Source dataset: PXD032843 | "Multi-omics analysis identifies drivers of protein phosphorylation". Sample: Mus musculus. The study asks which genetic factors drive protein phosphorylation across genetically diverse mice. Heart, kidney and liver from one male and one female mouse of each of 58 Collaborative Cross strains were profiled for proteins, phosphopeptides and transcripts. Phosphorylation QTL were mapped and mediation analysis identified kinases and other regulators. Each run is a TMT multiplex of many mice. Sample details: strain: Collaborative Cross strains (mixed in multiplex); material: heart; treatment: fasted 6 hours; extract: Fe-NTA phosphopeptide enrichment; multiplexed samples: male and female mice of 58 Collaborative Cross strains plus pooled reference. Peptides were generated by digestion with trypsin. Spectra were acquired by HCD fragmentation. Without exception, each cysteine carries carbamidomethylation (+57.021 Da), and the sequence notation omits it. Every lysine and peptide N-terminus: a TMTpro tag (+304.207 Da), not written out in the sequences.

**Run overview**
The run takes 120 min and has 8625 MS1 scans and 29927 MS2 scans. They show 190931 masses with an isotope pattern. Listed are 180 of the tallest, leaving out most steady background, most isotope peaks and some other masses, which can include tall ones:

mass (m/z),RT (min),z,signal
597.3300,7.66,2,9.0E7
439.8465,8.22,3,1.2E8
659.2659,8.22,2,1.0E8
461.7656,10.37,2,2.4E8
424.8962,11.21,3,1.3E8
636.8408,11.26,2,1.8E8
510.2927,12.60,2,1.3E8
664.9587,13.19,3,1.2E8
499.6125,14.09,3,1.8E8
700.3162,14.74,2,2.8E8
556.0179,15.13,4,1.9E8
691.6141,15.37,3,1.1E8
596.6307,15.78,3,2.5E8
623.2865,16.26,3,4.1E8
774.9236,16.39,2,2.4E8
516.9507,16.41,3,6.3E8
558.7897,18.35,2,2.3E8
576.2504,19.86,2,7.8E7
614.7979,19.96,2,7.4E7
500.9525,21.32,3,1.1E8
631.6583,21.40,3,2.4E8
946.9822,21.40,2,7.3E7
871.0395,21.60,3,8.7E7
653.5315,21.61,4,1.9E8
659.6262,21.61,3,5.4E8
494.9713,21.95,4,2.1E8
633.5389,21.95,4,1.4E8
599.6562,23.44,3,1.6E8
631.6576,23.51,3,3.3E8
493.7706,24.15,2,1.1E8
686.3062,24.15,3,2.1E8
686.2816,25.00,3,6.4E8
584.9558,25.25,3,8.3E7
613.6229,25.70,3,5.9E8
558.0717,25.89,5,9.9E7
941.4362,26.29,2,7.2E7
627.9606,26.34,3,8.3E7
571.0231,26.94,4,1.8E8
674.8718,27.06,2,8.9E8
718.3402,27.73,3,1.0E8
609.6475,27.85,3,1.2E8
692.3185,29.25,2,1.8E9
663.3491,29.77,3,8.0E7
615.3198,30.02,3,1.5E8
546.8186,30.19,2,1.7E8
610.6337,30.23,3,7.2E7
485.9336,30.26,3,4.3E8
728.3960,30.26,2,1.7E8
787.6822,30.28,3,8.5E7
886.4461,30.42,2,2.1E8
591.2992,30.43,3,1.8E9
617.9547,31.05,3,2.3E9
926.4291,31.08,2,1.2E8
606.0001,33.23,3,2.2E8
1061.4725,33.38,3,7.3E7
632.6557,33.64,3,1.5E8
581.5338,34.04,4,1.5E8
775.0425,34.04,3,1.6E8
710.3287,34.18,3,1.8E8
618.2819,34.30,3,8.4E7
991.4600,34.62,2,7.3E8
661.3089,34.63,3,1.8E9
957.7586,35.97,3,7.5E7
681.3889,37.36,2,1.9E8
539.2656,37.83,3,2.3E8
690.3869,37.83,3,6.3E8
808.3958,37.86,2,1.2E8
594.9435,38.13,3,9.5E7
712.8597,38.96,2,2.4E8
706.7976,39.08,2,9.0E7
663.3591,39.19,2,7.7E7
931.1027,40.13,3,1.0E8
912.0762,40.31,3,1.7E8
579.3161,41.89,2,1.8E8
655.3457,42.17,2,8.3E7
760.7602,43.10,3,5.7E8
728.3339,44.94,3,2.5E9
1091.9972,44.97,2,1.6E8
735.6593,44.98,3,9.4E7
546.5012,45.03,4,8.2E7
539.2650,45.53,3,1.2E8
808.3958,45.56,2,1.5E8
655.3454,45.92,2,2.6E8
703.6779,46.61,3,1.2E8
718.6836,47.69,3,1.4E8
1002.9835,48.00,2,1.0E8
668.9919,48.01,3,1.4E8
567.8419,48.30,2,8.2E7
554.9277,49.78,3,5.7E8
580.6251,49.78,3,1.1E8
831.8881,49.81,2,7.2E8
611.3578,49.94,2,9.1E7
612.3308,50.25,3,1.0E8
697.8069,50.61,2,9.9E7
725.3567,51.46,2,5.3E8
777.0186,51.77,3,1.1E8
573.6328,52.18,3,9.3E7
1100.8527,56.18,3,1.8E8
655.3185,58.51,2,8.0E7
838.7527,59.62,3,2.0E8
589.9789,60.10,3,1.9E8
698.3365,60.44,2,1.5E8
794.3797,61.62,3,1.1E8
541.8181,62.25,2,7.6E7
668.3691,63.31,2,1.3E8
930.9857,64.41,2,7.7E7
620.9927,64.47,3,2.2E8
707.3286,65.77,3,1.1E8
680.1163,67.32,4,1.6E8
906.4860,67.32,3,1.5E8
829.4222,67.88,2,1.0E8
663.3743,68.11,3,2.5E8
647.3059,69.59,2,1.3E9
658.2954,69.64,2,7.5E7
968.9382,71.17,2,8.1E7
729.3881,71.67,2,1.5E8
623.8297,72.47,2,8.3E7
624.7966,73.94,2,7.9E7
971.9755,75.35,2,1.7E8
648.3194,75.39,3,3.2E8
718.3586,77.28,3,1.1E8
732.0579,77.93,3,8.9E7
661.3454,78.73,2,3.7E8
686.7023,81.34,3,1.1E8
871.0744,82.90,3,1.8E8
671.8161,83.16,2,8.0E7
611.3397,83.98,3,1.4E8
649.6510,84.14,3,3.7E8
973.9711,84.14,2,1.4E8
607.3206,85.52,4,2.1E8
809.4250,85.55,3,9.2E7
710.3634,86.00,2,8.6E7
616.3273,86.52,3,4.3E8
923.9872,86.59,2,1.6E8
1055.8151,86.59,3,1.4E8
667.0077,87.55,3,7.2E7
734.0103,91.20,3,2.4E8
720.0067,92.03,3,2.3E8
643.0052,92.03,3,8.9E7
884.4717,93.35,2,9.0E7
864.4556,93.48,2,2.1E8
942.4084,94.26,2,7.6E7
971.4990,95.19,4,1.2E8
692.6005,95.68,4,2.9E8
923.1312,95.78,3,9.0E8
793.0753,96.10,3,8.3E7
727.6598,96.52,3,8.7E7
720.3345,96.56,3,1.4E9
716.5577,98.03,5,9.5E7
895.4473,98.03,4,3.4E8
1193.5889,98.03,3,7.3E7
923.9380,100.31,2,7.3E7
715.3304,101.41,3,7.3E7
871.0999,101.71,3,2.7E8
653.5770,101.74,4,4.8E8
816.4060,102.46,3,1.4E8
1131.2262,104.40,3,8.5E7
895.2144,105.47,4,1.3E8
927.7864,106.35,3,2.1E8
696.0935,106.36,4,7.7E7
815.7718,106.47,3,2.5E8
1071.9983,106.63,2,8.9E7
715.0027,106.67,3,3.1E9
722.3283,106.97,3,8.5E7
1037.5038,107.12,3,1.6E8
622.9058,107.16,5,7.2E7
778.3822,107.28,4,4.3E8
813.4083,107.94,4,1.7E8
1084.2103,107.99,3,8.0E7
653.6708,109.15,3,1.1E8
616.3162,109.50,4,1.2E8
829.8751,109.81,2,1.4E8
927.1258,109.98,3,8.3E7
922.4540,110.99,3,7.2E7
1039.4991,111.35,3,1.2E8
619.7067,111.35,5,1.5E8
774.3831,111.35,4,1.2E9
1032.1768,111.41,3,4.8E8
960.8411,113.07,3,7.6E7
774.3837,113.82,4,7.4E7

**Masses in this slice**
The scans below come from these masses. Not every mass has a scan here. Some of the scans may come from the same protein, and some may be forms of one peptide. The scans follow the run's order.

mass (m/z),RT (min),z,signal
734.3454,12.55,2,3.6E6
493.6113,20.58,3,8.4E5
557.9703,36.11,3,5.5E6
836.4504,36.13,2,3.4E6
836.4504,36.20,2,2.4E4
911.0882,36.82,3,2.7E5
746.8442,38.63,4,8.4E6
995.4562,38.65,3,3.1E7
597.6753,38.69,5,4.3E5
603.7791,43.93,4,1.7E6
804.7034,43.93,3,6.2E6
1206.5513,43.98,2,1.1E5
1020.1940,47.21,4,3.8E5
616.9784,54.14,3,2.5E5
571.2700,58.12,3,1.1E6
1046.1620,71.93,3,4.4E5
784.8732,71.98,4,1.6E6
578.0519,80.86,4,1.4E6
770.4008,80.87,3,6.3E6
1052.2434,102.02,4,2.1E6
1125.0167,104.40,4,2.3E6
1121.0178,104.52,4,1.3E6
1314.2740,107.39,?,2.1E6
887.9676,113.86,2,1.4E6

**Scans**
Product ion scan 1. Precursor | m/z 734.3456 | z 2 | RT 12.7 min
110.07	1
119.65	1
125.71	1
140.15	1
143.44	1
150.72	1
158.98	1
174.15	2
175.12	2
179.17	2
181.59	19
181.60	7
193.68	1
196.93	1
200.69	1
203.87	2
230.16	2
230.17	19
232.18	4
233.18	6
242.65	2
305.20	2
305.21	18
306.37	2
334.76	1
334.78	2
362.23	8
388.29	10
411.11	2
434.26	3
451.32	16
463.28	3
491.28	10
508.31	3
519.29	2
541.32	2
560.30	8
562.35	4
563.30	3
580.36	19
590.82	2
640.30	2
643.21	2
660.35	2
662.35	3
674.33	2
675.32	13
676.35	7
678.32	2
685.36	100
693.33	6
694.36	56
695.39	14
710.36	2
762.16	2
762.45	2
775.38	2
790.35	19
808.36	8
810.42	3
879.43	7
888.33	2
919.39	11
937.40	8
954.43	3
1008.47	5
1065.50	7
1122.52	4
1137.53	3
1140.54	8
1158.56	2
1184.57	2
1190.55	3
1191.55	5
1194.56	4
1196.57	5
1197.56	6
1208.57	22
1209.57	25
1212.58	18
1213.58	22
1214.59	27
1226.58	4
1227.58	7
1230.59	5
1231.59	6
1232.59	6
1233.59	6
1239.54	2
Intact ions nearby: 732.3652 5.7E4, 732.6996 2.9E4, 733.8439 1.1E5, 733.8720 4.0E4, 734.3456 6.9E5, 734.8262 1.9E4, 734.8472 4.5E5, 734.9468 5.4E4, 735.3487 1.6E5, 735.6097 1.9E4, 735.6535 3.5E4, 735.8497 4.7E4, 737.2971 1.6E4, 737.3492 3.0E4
Candidate: GES[Phospho]DDEK (prob. 99%)
From: Apoptotic chromatin condensation inducer in the nucleus (Acin1, Q9JIX8)
Annotation: [(451.32, "y(1) +K"), (580.36, "y(2) +E"), (695.39, "y(3) +D"), (810.42, "y(4) +D"), (362.23, "b(1) +G"), (491.28, "b(2) +E"), (888.33, "b(5) +S[Phospho]DD"), (562.35, "y(2)-H2O"), (879.43, "y(5)-H3PO4"), (1008.47, "y(6)-H3PO4"), (560.30, "b(3)-H3PO4"), (675.32, "b(4)-H3PO4"), (790.35, "b(5)-H3PO4"), (919.39, "b(6)-H3PO4"), (463.28, "a(2)"), (685.36, "prec-H3PO4^2"), (305.21, "tag ion")]

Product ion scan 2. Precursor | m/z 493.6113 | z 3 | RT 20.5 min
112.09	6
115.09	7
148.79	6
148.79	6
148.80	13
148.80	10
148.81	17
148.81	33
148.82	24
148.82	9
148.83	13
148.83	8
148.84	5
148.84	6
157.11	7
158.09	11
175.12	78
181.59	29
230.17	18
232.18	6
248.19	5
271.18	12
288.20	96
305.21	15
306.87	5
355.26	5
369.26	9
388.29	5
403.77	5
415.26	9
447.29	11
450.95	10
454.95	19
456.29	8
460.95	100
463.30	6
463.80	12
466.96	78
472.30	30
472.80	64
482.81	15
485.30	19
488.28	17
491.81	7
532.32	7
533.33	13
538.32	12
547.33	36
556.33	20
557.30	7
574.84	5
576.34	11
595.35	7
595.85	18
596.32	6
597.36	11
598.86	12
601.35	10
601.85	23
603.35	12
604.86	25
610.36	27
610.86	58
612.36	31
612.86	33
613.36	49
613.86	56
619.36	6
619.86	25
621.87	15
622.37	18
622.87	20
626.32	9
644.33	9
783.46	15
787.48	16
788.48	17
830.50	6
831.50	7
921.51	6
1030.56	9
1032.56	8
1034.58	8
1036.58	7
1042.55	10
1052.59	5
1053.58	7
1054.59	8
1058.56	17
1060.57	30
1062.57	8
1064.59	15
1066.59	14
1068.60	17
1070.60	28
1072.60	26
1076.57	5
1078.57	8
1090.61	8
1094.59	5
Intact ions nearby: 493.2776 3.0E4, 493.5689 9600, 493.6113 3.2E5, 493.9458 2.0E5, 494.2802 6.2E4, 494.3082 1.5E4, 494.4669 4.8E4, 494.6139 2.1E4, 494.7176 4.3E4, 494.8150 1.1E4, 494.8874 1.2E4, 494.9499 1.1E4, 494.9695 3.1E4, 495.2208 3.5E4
Candidate: KSS[Phospho]AELR (prob. 55%) or KS[Phospho]SAELR (prob. 45%)
The doubt is over which residue is modified.
From: Dual specificity mitogen-activated protein kinase kinase 5 (Map2k5, Q9WVS7)
Annotation under the best match: [(175.12, "y(1) +R"), (288.20, "y(2) +L"), (488.28, "y(4) +AE"), (369.26, "b(1)^2 +K"), (1062.57, "b(4) +SS[Phospho]A"), (596.32, "b(5)^2 +E"), (157.11, "y(1)-H2O"), (158.09, "y(1)-NH3"), (271.18, "y(2)-NH3"), (557.30, "y(5)-H3PO4"), (644.33, "y(6)-H3PO4"), (403.77, "b(2)-H2O^2"), (447.29, "b(3)-H3PO4^2"), (482.81, "b(4)-H3PO4^2"), (547.33, "b(5)-H3PO4^2"), (460.95, "prec-H3PO4^3"), (112.09, "immonium R-NH3"), (305.21, "tag ion")]

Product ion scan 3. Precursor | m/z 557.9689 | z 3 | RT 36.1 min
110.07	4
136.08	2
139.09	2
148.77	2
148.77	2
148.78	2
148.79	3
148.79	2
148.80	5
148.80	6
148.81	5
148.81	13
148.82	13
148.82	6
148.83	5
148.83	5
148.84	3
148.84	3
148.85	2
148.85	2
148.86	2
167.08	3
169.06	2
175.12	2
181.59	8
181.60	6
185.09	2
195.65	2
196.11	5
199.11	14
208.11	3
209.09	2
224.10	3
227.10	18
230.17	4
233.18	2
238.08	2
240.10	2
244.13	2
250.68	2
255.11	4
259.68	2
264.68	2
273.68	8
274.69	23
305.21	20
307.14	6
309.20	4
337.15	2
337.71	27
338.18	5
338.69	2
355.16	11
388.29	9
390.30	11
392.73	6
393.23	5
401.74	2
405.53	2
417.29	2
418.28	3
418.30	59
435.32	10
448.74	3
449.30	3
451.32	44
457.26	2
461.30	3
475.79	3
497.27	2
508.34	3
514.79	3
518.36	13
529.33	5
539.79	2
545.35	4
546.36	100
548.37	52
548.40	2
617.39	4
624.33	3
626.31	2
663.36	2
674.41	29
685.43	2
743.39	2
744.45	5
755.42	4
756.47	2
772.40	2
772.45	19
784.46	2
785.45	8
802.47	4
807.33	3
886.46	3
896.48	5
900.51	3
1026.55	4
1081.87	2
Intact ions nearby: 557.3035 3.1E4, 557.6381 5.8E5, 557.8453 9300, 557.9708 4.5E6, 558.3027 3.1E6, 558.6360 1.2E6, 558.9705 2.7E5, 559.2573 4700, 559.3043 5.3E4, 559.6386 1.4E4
Candidate: LQPEQGS[Phospho]PK (prob. 99%)
From: Apoptotic chromatin condensation inducer in the nucleus (Acin1, Q9JIX8)
Annotation: [(451.32, "y(1) +K"), (548.37, "y(2) +P"), (274.69, "y(2)^2"), (772.40, "y(4) +GS[Phospho]"), (418.30, "b(1) +L"), (546.36, "b(2) +Q"), (772.45, "b(4) +PE"), (900.51, "b(5) +Q"), (617.39, "y(3)-H3PO4"), (309.20, "y(3)-H3PO4^2"), (674.41, "y(4)-H3PO4"), (337.71, "y(4)-H3PO4^2"), (802.47, "y(5)-H3PO4"), (401.74, "y(5)-H3PO4^2"), (514.79, "y(7)-H3PO4^2"), (529.33, "b(2)-NH3"), (755.42, "b(4)-NH3"), (1026.55, "b(7)-H3PO4"), (390.30, "a(1)"), (518.36, "a(2)"), (744.45, "a(4)"), (199.11, "int. PE-CO"), (209.09, "int. PE-H2O"), (227.10, "int. PE"), (337.15, "int. QPE-H2O"), (355.16, "int. QPE"), (305.21, "tag ion")]

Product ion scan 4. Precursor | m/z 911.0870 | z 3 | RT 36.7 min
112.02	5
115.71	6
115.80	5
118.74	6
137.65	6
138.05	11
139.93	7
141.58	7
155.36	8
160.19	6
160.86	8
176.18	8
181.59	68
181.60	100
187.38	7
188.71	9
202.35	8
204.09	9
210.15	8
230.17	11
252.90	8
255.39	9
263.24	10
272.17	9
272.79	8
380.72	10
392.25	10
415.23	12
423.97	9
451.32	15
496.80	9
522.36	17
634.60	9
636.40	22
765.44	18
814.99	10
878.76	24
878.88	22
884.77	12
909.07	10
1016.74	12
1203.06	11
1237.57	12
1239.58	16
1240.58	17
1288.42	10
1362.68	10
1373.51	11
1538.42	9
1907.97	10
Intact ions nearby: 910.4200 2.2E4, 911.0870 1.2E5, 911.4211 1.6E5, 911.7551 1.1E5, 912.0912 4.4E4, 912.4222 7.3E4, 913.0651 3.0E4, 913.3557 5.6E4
Candidate: SPRDS[Phospho]GCYESSENLENAK (prob. 65%) or SPRDSGCYESS[Phospho]ENLENAK (prob. 10%) or SPRDSGCYES[Phospho]SENLENAK (prob. 10%) or SPRDSGCY[Phospho]ESSENLENAK (prob. 5%)
The doubt is over which residue is modified.
From: SAM and SH3 domain-containing protein 1 (Sash1, P59808)
Annotation under the best match: [(451.32, "y(1) +K"), (522.36, "y(2) +A"), (636.40, "y(3) +N"), (765.44, "y(4) +E"), (392.25, "b(1) +S"), (380.72, "b(4)^2 +PRD"), (415.23, "b(5)-H3PO4^2")]

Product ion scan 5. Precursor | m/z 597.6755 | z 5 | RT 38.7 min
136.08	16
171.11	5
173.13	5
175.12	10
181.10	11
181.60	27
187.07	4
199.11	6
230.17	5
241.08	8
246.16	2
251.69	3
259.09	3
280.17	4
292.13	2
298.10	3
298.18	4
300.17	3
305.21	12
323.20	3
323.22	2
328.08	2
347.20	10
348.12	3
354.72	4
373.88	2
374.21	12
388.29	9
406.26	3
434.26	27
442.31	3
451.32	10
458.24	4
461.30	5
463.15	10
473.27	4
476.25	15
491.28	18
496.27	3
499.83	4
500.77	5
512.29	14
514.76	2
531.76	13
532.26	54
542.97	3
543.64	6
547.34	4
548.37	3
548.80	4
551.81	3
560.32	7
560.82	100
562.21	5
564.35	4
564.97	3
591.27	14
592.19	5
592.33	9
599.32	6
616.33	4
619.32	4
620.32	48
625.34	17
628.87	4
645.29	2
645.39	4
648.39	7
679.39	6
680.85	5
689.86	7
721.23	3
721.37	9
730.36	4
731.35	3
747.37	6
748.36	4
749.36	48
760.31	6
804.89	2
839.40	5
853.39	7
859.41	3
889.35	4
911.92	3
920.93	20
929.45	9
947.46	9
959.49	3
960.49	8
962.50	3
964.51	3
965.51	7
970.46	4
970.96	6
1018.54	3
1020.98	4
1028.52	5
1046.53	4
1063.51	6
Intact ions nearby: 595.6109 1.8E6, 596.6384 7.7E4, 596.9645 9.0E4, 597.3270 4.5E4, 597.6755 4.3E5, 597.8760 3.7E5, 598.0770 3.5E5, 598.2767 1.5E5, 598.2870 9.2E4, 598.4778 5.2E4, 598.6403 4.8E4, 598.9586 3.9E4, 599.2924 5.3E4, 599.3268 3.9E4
Candidate: EGEEPTVYS[Phospho]DDEEPKDETAR (prob. 99%)
From: Membrane-associated progesterone receptor component 1 (Pgrmc1, O55022)
Annotation: [(175.12, "y(1) +R"), (246.16, "y(2) +A"), (347.20, "y(3) +T"), (476.25, "y(4) +E"), (591.27, "y(5) +D"), (512.29, "y(6)^2 +K"), (560.82, "y(7)^2 +P"), (374.21, "y(7)^3"), (625.34, "y(8)^2 +E"), (689.86, "y(9)^2 +E"), (747.37, "y(10)^2 +D"), (804.89, "y(11)^2 +D"), (434.26, "b(1) +E"), (491.28, "b(2) +G"), (620.32, "b(3) +E"), (749.36, "b(4) +E"), (947.46, "b(6) +PT"), (1046.53, "b(7) +V"), (458.24, "y(4)-H2O"), (551.81, "y(7)-H2O^2"), (616.33, "y(8)-H2O^2"), (680.85, "y(9)-H2O^2"), (839.40, "y(12)-H3PO4^2"), (920.93, "y(13)-H3PO4^2"), (970.46, "y(14)-H3PO4^2"), (1020.98, "y(15)-H3PO4^2"), (473.27, "b(2)-H2O"), (731.35, "b(4)-H2O"), (929.45, "b(6)-H2O"), (1028.52, "b(7)-H2O"), (406.26, "a(1)"), (592.33, "a(3)"), (721.37, "a(4)"), (1018.54, "a(7)"), (171.11, "int. PT-CO"), (181.10, "int. PT-H2O"), (187.07, "int. GE"), (199.11, "int. PT"), (241.08, "int. EE-H2O"), (259.09, "int. EE"), (280.17, "int. PTV-H2O"), (298.18, "int. PTV"), (645.39, "int. PKD"), (136.08, "immonium Y"), (305.21, "tag ion"), (970.96, "y(14)-H3PO4^2 isotope")]

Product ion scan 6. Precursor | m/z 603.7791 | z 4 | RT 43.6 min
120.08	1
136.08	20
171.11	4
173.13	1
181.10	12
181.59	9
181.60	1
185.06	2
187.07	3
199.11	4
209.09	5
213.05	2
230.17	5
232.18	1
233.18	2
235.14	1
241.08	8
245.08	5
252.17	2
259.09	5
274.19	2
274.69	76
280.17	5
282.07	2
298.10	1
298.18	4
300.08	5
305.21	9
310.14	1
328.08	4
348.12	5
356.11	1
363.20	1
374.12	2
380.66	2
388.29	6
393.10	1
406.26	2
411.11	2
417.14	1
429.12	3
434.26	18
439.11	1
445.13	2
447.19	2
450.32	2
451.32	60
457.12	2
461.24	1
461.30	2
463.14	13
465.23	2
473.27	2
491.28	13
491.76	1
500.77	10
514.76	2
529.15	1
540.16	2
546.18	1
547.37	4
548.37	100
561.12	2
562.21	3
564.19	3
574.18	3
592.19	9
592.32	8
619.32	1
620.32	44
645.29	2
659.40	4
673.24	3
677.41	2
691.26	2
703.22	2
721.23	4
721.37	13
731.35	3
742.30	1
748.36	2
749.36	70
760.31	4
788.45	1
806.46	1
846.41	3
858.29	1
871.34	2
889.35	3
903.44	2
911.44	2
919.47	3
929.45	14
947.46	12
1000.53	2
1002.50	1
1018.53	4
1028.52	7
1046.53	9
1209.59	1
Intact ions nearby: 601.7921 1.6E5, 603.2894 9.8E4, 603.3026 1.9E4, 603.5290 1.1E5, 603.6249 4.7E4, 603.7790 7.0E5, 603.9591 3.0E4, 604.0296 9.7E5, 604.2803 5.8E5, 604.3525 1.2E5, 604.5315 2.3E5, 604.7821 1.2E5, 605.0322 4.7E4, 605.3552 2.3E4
Compared with scan 5, the neutral mass is about 572.25 Da lighter. Shared peaks include scan 5's b(1), b(2), b(3), b(4), b(6) and b(7). Moved by the same mass, divided by the ion's charge: scan 5's y(7)^2 to 274.69 (y(2)^2 here).
Candidate: EGEEPTVYS[Phospho]DDEEPK (prob. 85%) or EGEEPTVY[Phospho]SDDEEPK (prob. 10%)
The doubt is over which residue is modified.
From: Membrane-associated progesterone receptor component 1 (Pgrmc1, O55022)
Annotation under the best match: [(451.32, "y(1) +K"), (548.37, "y(2) +P"), (274.69, "y(2)^2"), (677.41, "y(3) +E"), (806.46, "y(4) +E"), (434.26, "b(1) +E"), (491.28, "b(2) +G"), (620.32, "b(3) +E"), (749.36, "b(4) +E"), (846.41, "b(5) +P"), (947.46, "b(6) +T"), (1046.53, "b(7) +V"), (1209.59, "b(8) +Y"), (659.40, "y(3)-H2O"), (788.45, "y(4)-H2O"), (473.27, "b(2)-H2O"), (731.35, "b(4)-H2O"), (929.45, "b(6)-H2O"), (1028.52, "b(7)-H2O"), (406.26, "a(1)"), (592.32, "a(3)"), (721.37, "a(4)"), (919.47, "a(6)"), (1018.53, "a(7)"), (171.11, "int. PT-CO"), (181.10, "int. PT-H2O"), (187.07, "int. GE"), (199.11, "int. PT"), (241.08, "int. EE-H2O"), (245.08, "int. DE"), (259.09, "int. EE"), (280.17, "int. PTV-H2O"), (298.18, "int. PTV"), (356.11, "int. DEE-H2O"), (374.12, "int. DEE"), (461.24, "int. PTVY"), (561.12, "int. YS[Phospho]DD"), (136.08, "immonium Y"), (305.21, "tag ion")]

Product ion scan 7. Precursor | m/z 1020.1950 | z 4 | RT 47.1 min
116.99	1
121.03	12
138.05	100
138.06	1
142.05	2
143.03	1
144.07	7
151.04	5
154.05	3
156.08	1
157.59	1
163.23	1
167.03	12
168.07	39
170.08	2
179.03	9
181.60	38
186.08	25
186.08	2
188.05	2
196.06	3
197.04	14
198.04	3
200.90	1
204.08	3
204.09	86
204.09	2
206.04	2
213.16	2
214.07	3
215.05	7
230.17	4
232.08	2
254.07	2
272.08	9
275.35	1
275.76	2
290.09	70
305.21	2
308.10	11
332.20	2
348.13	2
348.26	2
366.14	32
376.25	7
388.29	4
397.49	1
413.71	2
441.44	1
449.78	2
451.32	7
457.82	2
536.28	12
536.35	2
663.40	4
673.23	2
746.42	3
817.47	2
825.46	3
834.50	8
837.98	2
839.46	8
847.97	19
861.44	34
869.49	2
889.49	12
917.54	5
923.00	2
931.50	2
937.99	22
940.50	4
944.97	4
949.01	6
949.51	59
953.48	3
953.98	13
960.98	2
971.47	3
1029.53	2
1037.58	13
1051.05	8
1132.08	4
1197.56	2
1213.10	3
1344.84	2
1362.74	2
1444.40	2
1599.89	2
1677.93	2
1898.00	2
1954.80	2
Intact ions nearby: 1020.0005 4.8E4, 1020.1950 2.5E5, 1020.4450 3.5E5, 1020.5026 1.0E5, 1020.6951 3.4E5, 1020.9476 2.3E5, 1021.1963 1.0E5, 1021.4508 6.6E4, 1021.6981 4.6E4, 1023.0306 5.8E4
Candidate: ACPLDPATNK plus an N-glycan near 2383 Da; its composition is open (prob. 90%)
From: Laminin subunit alpha-2 (Lama2, Q60675)
Annotation: [(451.32, "y(1) +K"), (834.50, "y(5)"), (376.25, "b(1) +A"), (536.28, "b(2) +C"), (746.42, "b(4) +PL"), (861.44, "b(5) +D"), (1029.53, "b(7) +PA"), (817.47, "y(5)-NH3"), (348.26, "a(1)"), (138.05, "HexNAc fragment"), (144.07, "HexNAc fragment"), (168.07, "HexNAc-2H2O"), (186.08, "HexNAc-H2O"), (204.09, "HexNAc"), (290.09, "NeuGc-H2O"), (308.10, "NeuGc"), (366.14, "HexHexNAc"), (847.97, "Y0^2"), (1051.05, "Y2^2"), (1132.08, "Y3^2"), (1213.10, "Y4^2"), (1898.00, "Y1"), (305.21, "tag ion")]

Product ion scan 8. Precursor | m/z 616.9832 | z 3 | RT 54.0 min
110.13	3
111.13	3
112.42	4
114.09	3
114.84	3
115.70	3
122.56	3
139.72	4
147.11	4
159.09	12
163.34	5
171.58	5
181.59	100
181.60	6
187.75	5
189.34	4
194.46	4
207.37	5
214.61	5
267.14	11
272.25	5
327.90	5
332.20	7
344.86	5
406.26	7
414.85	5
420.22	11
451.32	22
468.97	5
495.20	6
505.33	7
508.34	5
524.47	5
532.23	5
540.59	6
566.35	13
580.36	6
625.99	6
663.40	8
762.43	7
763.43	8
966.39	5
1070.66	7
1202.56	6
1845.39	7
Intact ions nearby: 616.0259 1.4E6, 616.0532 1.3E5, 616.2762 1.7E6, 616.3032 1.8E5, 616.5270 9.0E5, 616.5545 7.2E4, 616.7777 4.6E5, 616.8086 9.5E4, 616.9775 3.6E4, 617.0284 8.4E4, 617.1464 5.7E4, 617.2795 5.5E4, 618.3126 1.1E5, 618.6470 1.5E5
Candidate: TVEQWGT[Phospho]PDK (prob. 99%)
From: E3 ubiquitin-protein ligase NEDD4 (Nedd4, P46935)
Annotation: [(451.32, "y(1) +K"), (566.35, "y(2) +D"), (663.40, "y(3) +P"), (332.20, "y(3)^2"), (406.26, "b(1) +T"), (505.33, "b(2) +V"), (762.43, "b(4) +EQ"), (159.09, "immonium W")]

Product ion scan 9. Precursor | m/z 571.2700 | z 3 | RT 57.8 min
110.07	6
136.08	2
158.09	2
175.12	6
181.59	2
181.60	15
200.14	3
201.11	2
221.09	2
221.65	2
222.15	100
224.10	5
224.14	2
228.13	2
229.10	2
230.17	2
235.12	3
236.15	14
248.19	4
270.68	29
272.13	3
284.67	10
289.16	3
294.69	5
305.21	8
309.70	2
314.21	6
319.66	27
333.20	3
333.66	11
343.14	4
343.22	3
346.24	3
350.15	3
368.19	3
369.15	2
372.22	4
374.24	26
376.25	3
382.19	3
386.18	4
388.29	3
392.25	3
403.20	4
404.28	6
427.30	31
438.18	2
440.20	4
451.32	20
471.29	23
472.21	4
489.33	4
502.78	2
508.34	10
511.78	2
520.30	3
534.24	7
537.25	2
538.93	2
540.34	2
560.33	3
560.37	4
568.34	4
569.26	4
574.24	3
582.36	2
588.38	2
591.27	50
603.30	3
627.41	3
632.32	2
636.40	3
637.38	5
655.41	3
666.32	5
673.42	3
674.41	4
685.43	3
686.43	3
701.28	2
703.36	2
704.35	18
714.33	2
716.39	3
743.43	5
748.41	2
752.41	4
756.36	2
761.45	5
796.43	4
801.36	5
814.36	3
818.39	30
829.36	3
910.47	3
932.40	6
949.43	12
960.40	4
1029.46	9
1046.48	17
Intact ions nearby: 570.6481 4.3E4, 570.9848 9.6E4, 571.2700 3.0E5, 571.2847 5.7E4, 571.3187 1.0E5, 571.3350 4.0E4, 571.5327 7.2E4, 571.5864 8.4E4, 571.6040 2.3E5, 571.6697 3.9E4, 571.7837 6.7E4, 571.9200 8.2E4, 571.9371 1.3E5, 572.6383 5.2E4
Candidate: S[Phospho]PPPMNLGMNNR (prob. 99%)
From: Myocyte-specific enhancer factor 2C (Mef2c, Q8CFN5)
Annotation: [(175.12, "y(1) +R"), (289.16, "y(2) +N"), (403.20, "y(3) +N"), (534.24, "y(4) +M"), (591.27, "y(5) +G"), (704.35, "y(6) +L"), (818.39, "y(7) +N"), (949.43, "y(8) +M"), (1046.48, "y(9) +P"), (472.21, "b(1) +S[Phospho]"), (569.26, "b(2) +P"), (666.32, "b(3) +P"), (158.09, "y(1)-NH3"), (272.13, "y(2)-NH3"), (386.18, "y(3)-NH3"), (574.24, "y(5)-NH3"), (801.36, "y(7)-NH3"), (932.40, "y(8)-NH3"), (1029.46, "y(9)-NH3"), (471.29, "b(2)-H3PO4"), (568.34, "b(3)-H3PO4"), (796.43, "b(5)-H3PO4"), (910.47, "b(6)-H3PO4"), (343.14, "int. PMN"), (440.20, "int. PPMN"), (537.25, "int. PPPMN"), (305.21, "tag ion")]

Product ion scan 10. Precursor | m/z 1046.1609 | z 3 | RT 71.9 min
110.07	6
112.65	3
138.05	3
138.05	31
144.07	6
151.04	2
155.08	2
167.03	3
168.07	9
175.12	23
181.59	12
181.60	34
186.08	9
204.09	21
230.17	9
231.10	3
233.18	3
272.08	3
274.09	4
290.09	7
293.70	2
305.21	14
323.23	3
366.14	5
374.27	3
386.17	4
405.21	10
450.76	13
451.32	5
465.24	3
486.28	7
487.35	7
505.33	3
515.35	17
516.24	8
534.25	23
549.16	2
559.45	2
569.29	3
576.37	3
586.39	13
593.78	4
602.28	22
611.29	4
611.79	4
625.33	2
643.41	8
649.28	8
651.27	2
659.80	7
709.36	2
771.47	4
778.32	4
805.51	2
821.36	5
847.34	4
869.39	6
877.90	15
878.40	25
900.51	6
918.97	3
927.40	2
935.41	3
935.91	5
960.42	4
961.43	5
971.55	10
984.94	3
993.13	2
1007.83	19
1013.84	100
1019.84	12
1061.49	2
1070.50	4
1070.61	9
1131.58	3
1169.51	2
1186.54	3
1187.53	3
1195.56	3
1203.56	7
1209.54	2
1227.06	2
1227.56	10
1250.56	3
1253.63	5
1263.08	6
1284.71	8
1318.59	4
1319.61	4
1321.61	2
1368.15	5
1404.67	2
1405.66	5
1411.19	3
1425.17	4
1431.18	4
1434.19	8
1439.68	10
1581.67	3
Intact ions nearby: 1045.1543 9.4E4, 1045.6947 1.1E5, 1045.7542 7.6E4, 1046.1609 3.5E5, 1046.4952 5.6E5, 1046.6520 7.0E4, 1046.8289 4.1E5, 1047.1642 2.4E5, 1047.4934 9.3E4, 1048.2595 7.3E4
Candidate: PLAGQEAVVDLHADDSRIS[Phospho]EDETER (prob. 95%)
From: Apoptotic chromatin condensation inducer in the nucleus (Acin1, Q9JIX8)
Annotation: [(175.12, "y(1) +R"), (405.21, "y(3) +TE"), (534.25, "y(4) +E"), (649.28, "y(5) +D"), (778.32, "y(6) +E"), (651.27, "y(10)^2"), (515.35, "b(2) +PL"), (586.39, "b(3) +A"), (643.41, "b(4) +G"), (771.47, "b(5) +Q"), (900.51, "b(6) +E"), (971.55, "b(7) +A"), (1070.61, "b(8) +V"), (1284.71, "b(10) +VD"), (516.24, "y(4)-H2O"), (847.34, "y(7)-H3PO4"), (960.42, "y(8)-H3PO4"), (1203.56, "y(10)-H3PO4"), (602.28, "y(10)-H3PO4^2"), (1318.59, "y(11)-H3PO4"), (659.80, "y(11)-H3PO4^2"), (821.36, "y(14)-H3PO4^2"), (877.90, "y(15)-H3PO4^2"), (935.41, "y(16)-H3PO4^2"), (984.94, "y(17)-H3PO4^2"), (1227.06, "y(22)-H3PO4^2"), (374.27, "a(1)"), (487.35, "a(2)"), (386.17, "int. AGQE"), (465.24, "int. VDLH"), (110.07, "immonium H"), (305.21, "tag ion"), (878.40, "y(15)-H3PO4^2 isotope"), (935.91, "y(16)-H3PO4^2 isotope")]

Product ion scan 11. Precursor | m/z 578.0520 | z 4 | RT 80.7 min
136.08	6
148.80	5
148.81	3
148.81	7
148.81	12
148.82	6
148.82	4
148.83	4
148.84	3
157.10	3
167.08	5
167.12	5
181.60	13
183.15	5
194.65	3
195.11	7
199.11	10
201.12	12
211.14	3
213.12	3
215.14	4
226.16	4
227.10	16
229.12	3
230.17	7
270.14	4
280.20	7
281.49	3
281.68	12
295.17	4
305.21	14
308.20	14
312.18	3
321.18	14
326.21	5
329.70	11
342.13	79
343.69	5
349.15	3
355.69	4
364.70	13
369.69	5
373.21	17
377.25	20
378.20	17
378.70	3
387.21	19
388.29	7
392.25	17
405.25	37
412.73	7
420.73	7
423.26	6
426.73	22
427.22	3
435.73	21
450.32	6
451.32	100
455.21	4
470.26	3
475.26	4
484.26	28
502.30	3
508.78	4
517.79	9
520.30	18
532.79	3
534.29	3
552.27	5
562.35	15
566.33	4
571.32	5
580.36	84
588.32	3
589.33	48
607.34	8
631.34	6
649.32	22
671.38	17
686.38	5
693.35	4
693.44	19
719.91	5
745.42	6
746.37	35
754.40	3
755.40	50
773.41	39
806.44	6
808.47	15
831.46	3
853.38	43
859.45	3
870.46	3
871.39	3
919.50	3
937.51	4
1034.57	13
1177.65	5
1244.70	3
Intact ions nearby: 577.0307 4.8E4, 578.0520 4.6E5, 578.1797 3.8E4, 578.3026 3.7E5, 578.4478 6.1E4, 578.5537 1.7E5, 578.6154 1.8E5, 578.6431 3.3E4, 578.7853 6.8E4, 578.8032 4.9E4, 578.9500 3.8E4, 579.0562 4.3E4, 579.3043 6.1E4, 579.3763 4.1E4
Candidate: SQS[Phospho]PSPPPLPEDLEK (prob. 99%)
From: Apoptotic chromatin condensation inducer in the nucleus (Acin1, Q9JIX8)
Annotation: [(451.32, "y(1) +K"), (226.16, "y(1)^2"), (580.36, "y(2) +E"), (693.44, "y(3) +L"), (808.47, "y(4) +D"), (937.51, "y(5) +E"), (1034.57, "y(6) +P"), (517.79, "y(6)^2"), (1244.70, "y(8) +PL"), (671.38, "y(9)^2 +P"), (719.91, "y(10)^2 +P"), (392.25, "b(1) +S"), (520.30, "b(2) +Q"), (871.39, "b(5) +S[Phospho]PS"), (562.35, "y(2)-H2O"), (281.68, "y(2)-H2O^2"), (919.50, "y(5)-H2O"), (508.78, "y(6)-H2O^2"), (502.30, "b(2)-H2O"), (589.33, "b(3)-H3PO4"), (686.38, "b(4)-H3PO4"), (773.41, "b(5)-H3PO4"), (853.38, "b(5)-H2O"), (870.46, "b(6)-H3PO4"), (1177.65, "b(9)-H3PO4"), (167.12, "int. PP-CO"), (183.15, "int. PL-CO"), (195.11, "int. PP"), (199.11, "int. PE-CO"), (201.12, "int. DL-CO"), (211.14, "int. PL"), (227.10, "int. PE"), (229.12, "int. DL"), (308.20, "int. PPL"), (342.13, "int. PED"), (405.25, "int. PPPL"), (455.21, "int. LPED"), (534.29, "int. PPLPE"), (552.27, "int. PLPED"), (631.34, "int. PPPLPE"), (649.32, "int. PPLPED"), (305.21, "tag ion")]

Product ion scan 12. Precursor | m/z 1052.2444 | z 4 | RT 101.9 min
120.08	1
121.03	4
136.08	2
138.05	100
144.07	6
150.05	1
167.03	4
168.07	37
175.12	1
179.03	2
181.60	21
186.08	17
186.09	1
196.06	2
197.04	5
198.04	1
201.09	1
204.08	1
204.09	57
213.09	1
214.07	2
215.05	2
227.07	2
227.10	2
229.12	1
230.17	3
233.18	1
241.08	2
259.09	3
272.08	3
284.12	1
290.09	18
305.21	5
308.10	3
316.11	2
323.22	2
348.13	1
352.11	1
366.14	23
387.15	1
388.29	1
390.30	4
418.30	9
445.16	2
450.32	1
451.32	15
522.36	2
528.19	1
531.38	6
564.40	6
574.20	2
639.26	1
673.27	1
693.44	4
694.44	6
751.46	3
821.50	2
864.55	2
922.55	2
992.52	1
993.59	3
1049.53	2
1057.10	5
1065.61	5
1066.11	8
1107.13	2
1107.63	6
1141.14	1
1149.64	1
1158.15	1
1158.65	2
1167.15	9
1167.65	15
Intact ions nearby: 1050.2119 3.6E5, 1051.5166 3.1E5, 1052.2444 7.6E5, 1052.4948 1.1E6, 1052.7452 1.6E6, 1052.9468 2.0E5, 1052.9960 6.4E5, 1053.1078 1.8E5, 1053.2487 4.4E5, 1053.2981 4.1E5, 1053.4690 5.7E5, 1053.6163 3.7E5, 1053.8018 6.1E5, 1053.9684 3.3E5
Candidate: ILYGLEN[Glycan:HexNAc4Hex4NeuGc2]TTQELK via the M+1 peak (prob. 90%)
From: Laminin subunit alpha-2 (Lama2, Q60675)
Annotation: [(451.32, "y(1) +K"), (564.40, "y(2) +L"), (693.44, "y(3) +E"), (821.50, "y(4) +Q"), (922.55, "y(5) +T"), (418.30, "b(1) +I"), (531.38, "b(2) +L"), (694.44, "b(3) +Y"), (751.46, "b(4) +G"), (864.55, "b(5) +L"), (993.59, "b(6) +E"), (1107.63, "b(7) +N"), (390.30, "a(1)"), (138.05, "HexNAc fragment"), (144.07, "HexNAc fragment"), (168.07, "HexNAc-2H2O"), (186.08, "HexNAc-H2O"), (204.09, "HexNAc"), (290.09, "NeuGc-H2O"), (308.10, "NeuGc"), (366.14, "HexHexNAc"), (528.19, "Hex2HexNAc"), (1065.61, "Y0^2"), (1167.15, "Y1^2"), (136.08, "immonium Y"), (305.21, "tag ion"), (1066.11, "Y0^2 isotope"), (1167.65, "Y1^2 isotope")]

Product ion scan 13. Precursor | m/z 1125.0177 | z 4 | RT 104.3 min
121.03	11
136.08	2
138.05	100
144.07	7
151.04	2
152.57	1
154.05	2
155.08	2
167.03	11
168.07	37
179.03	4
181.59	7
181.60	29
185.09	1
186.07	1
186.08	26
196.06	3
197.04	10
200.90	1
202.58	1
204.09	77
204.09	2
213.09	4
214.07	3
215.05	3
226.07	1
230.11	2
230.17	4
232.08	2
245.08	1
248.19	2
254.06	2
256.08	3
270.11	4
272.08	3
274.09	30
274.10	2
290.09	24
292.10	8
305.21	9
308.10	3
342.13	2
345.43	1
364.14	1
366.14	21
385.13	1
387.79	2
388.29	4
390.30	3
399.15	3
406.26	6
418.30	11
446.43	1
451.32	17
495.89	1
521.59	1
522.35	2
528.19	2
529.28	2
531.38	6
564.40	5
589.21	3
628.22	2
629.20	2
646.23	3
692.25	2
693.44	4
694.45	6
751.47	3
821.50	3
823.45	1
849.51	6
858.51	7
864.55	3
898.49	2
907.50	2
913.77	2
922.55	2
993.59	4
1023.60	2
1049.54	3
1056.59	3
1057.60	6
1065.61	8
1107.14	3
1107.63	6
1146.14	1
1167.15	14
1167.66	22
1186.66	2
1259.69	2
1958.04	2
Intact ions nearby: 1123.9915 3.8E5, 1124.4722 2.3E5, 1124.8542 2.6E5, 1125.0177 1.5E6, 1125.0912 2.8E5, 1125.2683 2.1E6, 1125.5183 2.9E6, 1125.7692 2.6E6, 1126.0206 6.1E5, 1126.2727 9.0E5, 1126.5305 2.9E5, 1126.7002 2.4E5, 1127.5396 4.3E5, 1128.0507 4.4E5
Candidate: ILYGLENTTQELK, glycosylated (about 2367 Da of glycan, composition uncertain) (prob. 90%)
From: Laminin subunit alpha-2 (Lama2, Q60675)
Annotation: [(451.32, "y(1) +K"), (564.40, "y(2) +L"), (693.44, "y(3) +E"), (821.50, "y(4) +Q"), (922.55, "y(5) +T"), (1023.60, "y(6) +T"), (418.30, "b(1) +I"), (531.38, "b(2) +L"), (694.45, "b(3) +Y"), (751.47, "b(4) +G"), (864.55, "b(5) +L"), (993.59, "b(6) +E"), (1107.63, "b(7) +N"), (390.30, "a(1)"), (138.05, "HexNAc fragment"), (144.07, "HexNAc fragment"), (168.07, "HexNAc-2H2O"), (186.08, "HexNAc-H2O"), (204.09, "HexNAc"), (274.09, "NeuAc-H2O"), (292.10, "NeuAc"), (366.14, "HexHexNAc"), (528.19, "Hex2HexNAc"), (1065.61, "Y0^2"), (1167.15, "Y1^2"), (230.11, "int. TQ"), (136.08, "immonium Y"), (305.21, "tag ion"), (1167.66, "Y1^2 isotope")]

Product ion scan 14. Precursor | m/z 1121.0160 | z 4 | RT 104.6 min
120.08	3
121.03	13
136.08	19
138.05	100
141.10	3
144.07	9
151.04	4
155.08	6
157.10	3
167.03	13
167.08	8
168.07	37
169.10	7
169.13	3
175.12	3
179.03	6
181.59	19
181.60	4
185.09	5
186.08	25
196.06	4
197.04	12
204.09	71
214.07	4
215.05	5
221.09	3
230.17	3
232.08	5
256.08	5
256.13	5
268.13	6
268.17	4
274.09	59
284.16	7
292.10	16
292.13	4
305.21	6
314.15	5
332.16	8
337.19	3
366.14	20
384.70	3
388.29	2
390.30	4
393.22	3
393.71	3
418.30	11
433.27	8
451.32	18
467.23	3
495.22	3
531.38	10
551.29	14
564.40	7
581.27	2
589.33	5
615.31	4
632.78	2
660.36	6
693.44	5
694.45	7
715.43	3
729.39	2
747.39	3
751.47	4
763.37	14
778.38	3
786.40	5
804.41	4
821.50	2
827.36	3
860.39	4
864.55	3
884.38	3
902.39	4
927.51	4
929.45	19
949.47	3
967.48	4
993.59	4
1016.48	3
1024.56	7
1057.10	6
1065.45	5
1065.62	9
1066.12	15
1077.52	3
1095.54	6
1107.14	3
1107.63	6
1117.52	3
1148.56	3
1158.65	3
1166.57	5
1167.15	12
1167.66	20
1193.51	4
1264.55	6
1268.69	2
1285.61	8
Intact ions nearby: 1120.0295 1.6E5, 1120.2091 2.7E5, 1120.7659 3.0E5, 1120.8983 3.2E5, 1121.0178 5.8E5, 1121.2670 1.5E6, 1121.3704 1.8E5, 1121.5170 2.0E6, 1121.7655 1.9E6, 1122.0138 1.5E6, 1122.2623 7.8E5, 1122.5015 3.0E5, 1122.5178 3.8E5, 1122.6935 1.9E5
Candidate: ILYGLENTTQELK plus an N-glycan near 2351 Da; its composition is open (prob. 90%)
From: Laminin subunit alpha-2 (Lama2, Q60675)
Annotation: [(451.32, "y(1) +K"), (564.40, "y(2) +L"), (693.44, "y(3) +E"), (821.50, "y(4) +Q"), (418.30, "b(1) +I"), (531.38, "b(2) +L"), (694.45, "b(3) +Y"), (751.47, "b(4) +G"), (864.55, "b(5) +L"), (993.59, "b(6) +E"), (1107.63, "b(7) +N"), (390.30, "a(1)"), (138.05, "HexNAc fragment"), (144.07, "HexNAc fragment"), (168.07, "HexNAc-2H2O"), (186.08, "HexNAc-H2O"), (204.09, "HexNAc"), (366.14, "HexHexNAc"), (1065.62, "Y0^2"), (1167.15, "Y1^2"), (1268.69, "Y2^2"), (221.09, "int. YG"), (136.08, "immonium Y"), (305.21, "tag ion"), (1066.12, "Y0^2 isotope"), (1167.66, "Y1^2 isotope")]

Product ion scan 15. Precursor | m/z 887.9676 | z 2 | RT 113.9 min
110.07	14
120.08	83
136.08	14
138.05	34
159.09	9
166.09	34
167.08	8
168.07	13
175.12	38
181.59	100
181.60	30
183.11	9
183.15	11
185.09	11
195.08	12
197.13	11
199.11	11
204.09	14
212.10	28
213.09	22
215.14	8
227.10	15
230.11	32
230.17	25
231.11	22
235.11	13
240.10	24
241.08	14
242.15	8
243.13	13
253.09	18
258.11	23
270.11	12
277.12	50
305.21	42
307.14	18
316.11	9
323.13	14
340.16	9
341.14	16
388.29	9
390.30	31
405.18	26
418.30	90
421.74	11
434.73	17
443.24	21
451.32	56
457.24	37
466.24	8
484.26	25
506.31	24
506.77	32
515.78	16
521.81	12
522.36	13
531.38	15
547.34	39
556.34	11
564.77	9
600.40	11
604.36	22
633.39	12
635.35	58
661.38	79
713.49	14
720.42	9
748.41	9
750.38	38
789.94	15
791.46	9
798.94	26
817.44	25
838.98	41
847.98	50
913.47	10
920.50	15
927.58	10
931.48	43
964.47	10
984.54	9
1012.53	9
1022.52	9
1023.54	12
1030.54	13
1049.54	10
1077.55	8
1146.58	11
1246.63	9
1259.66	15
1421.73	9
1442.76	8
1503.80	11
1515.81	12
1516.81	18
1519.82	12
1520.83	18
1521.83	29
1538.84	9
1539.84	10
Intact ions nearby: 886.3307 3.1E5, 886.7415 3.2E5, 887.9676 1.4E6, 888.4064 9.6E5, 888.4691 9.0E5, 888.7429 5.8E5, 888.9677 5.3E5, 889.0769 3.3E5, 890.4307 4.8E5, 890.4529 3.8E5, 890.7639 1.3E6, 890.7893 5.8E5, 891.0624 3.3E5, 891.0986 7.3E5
Candidate: LLS[Phospho]LVDDEAFIR (prob. 99%)
From: Glycogen phosphorylase, brain form (Pygb, Q8CI94)
Annotation: [(175.12, "y(1) +R"), (506.31, "y(4) +AFI"), (635.35, "y(5) +E"), (750.38, "y(6) +D"), (964.47, "y(8) +VD"), (1077.55, "y(9) +L"), (418.30, "b(1) +L"), (531.38, "b(2) +L"), (1146.58, "y(10)-H3PO4"), (1259.66, "y(11)-H3PO4"), (600.40, "b(3)-H3PO4"), (713.49, "b(4)-H3PO4"), (927.58, "b(6)-H3PO4"), (390.30, "a(1)"), (838.98, "prec-H3PO4^2"), (316.11, "int. DEA"), (120.08, "immonium F"), (305.21, "tag ion")]

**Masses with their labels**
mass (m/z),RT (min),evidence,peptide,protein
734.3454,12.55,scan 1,GES[Phospho]DDEK,Acin1
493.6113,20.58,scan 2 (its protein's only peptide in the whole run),KSS[Phospho]AELR (site uncertain),Map2k5 (rests on one peptide)
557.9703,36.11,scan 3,LQPEQGS[Phospho]PK,Acin1
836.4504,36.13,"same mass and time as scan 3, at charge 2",LQPEQGS[Phospho]PK,Acin1
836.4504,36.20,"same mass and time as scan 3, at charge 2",LQPEQGS[Phospho]PK,Acin1
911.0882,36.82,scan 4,SPRDS[Phospho]GCYESSENLENAK (site uncertain),Sash1
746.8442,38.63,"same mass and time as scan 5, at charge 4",EGEEPTVYS[Phospho]DDEEPKDETAR,Pgrmc1
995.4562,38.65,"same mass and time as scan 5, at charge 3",EGEEPTVYS[Phospho]DDEEPKDETAR,Pgrmc1
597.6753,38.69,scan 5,EGEEPTVYS[Phospho]DDEEPKDETAR,Pgrmc1
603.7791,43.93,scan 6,EGEEPTVYS[Phospho]DDEEPK (site uncertain),Pgrmc1
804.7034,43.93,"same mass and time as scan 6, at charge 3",EGEEPTVYS[Phospho]DDEEPK (site uncertain),Pgrmc1
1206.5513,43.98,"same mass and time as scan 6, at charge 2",EGEEPTVYS[Phospho]DDEEPK (site uncertain),Pgrmc1
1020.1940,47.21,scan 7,"ACPLDPATNK, glycosylated (about 2383 Da of glycan, composition uncertain)",Lama2
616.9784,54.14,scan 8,TVEQWGT[Phospho]PDK,Nedd4
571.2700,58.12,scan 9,S[Phospho]PPPMNLGMNNR,Mef2c
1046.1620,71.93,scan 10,PLAGQEAVVDLHADDSRIS[Phospho]EDETER,Acin1
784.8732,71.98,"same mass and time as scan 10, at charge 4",PLAGQEAVVDLHADDSRIS[Phospho]EDETER,Acin1
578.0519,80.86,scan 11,SQS[Phospho]PSPPPLPEDLEK,Acin1
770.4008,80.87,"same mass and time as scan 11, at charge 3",SQS[Phospho]PSPPPLPEDLEK,Acin1
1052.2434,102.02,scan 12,ILYGLEN[Glycan:HexNAc4Hex4NeuGc2]TTQELK via the M+1 peak,Lama2
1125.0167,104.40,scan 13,"ILYGLENTTQELK with an N-glycan of about 2367 Da, composition not settled",Lama2
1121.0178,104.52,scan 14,"ILYGLENTTQELK, glycosylated (about 2351 Da of glycan, composition uncertain)",Lama2
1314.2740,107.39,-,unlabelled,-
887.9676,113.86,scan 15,LLS[Phospho]LVDDEAFIR,Pygb

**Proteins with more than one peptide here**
- Scans 1, 3, 10 and 11: 4 peptides of Apoptotic chromatin condensation inducer in the nucleus (Acin1, Q9JIX8). These scans cover residues 214-220, 387-401, 723-731 and 880-904 of its 1338 residues.
- Scans 5 and 6: 2 peptides of Membrane-associated progesterone receptor component 1 (Pgrmc1, O55022). These scans cover residues 173-192 of its 195 residues.
- Scans 7, 12, 13 and 14: 2 peptides of Laminin subunit alpha-2 (Lama2, Q60675). These scans cover residues 291-300 and 1604-1616 of its 3118 residues.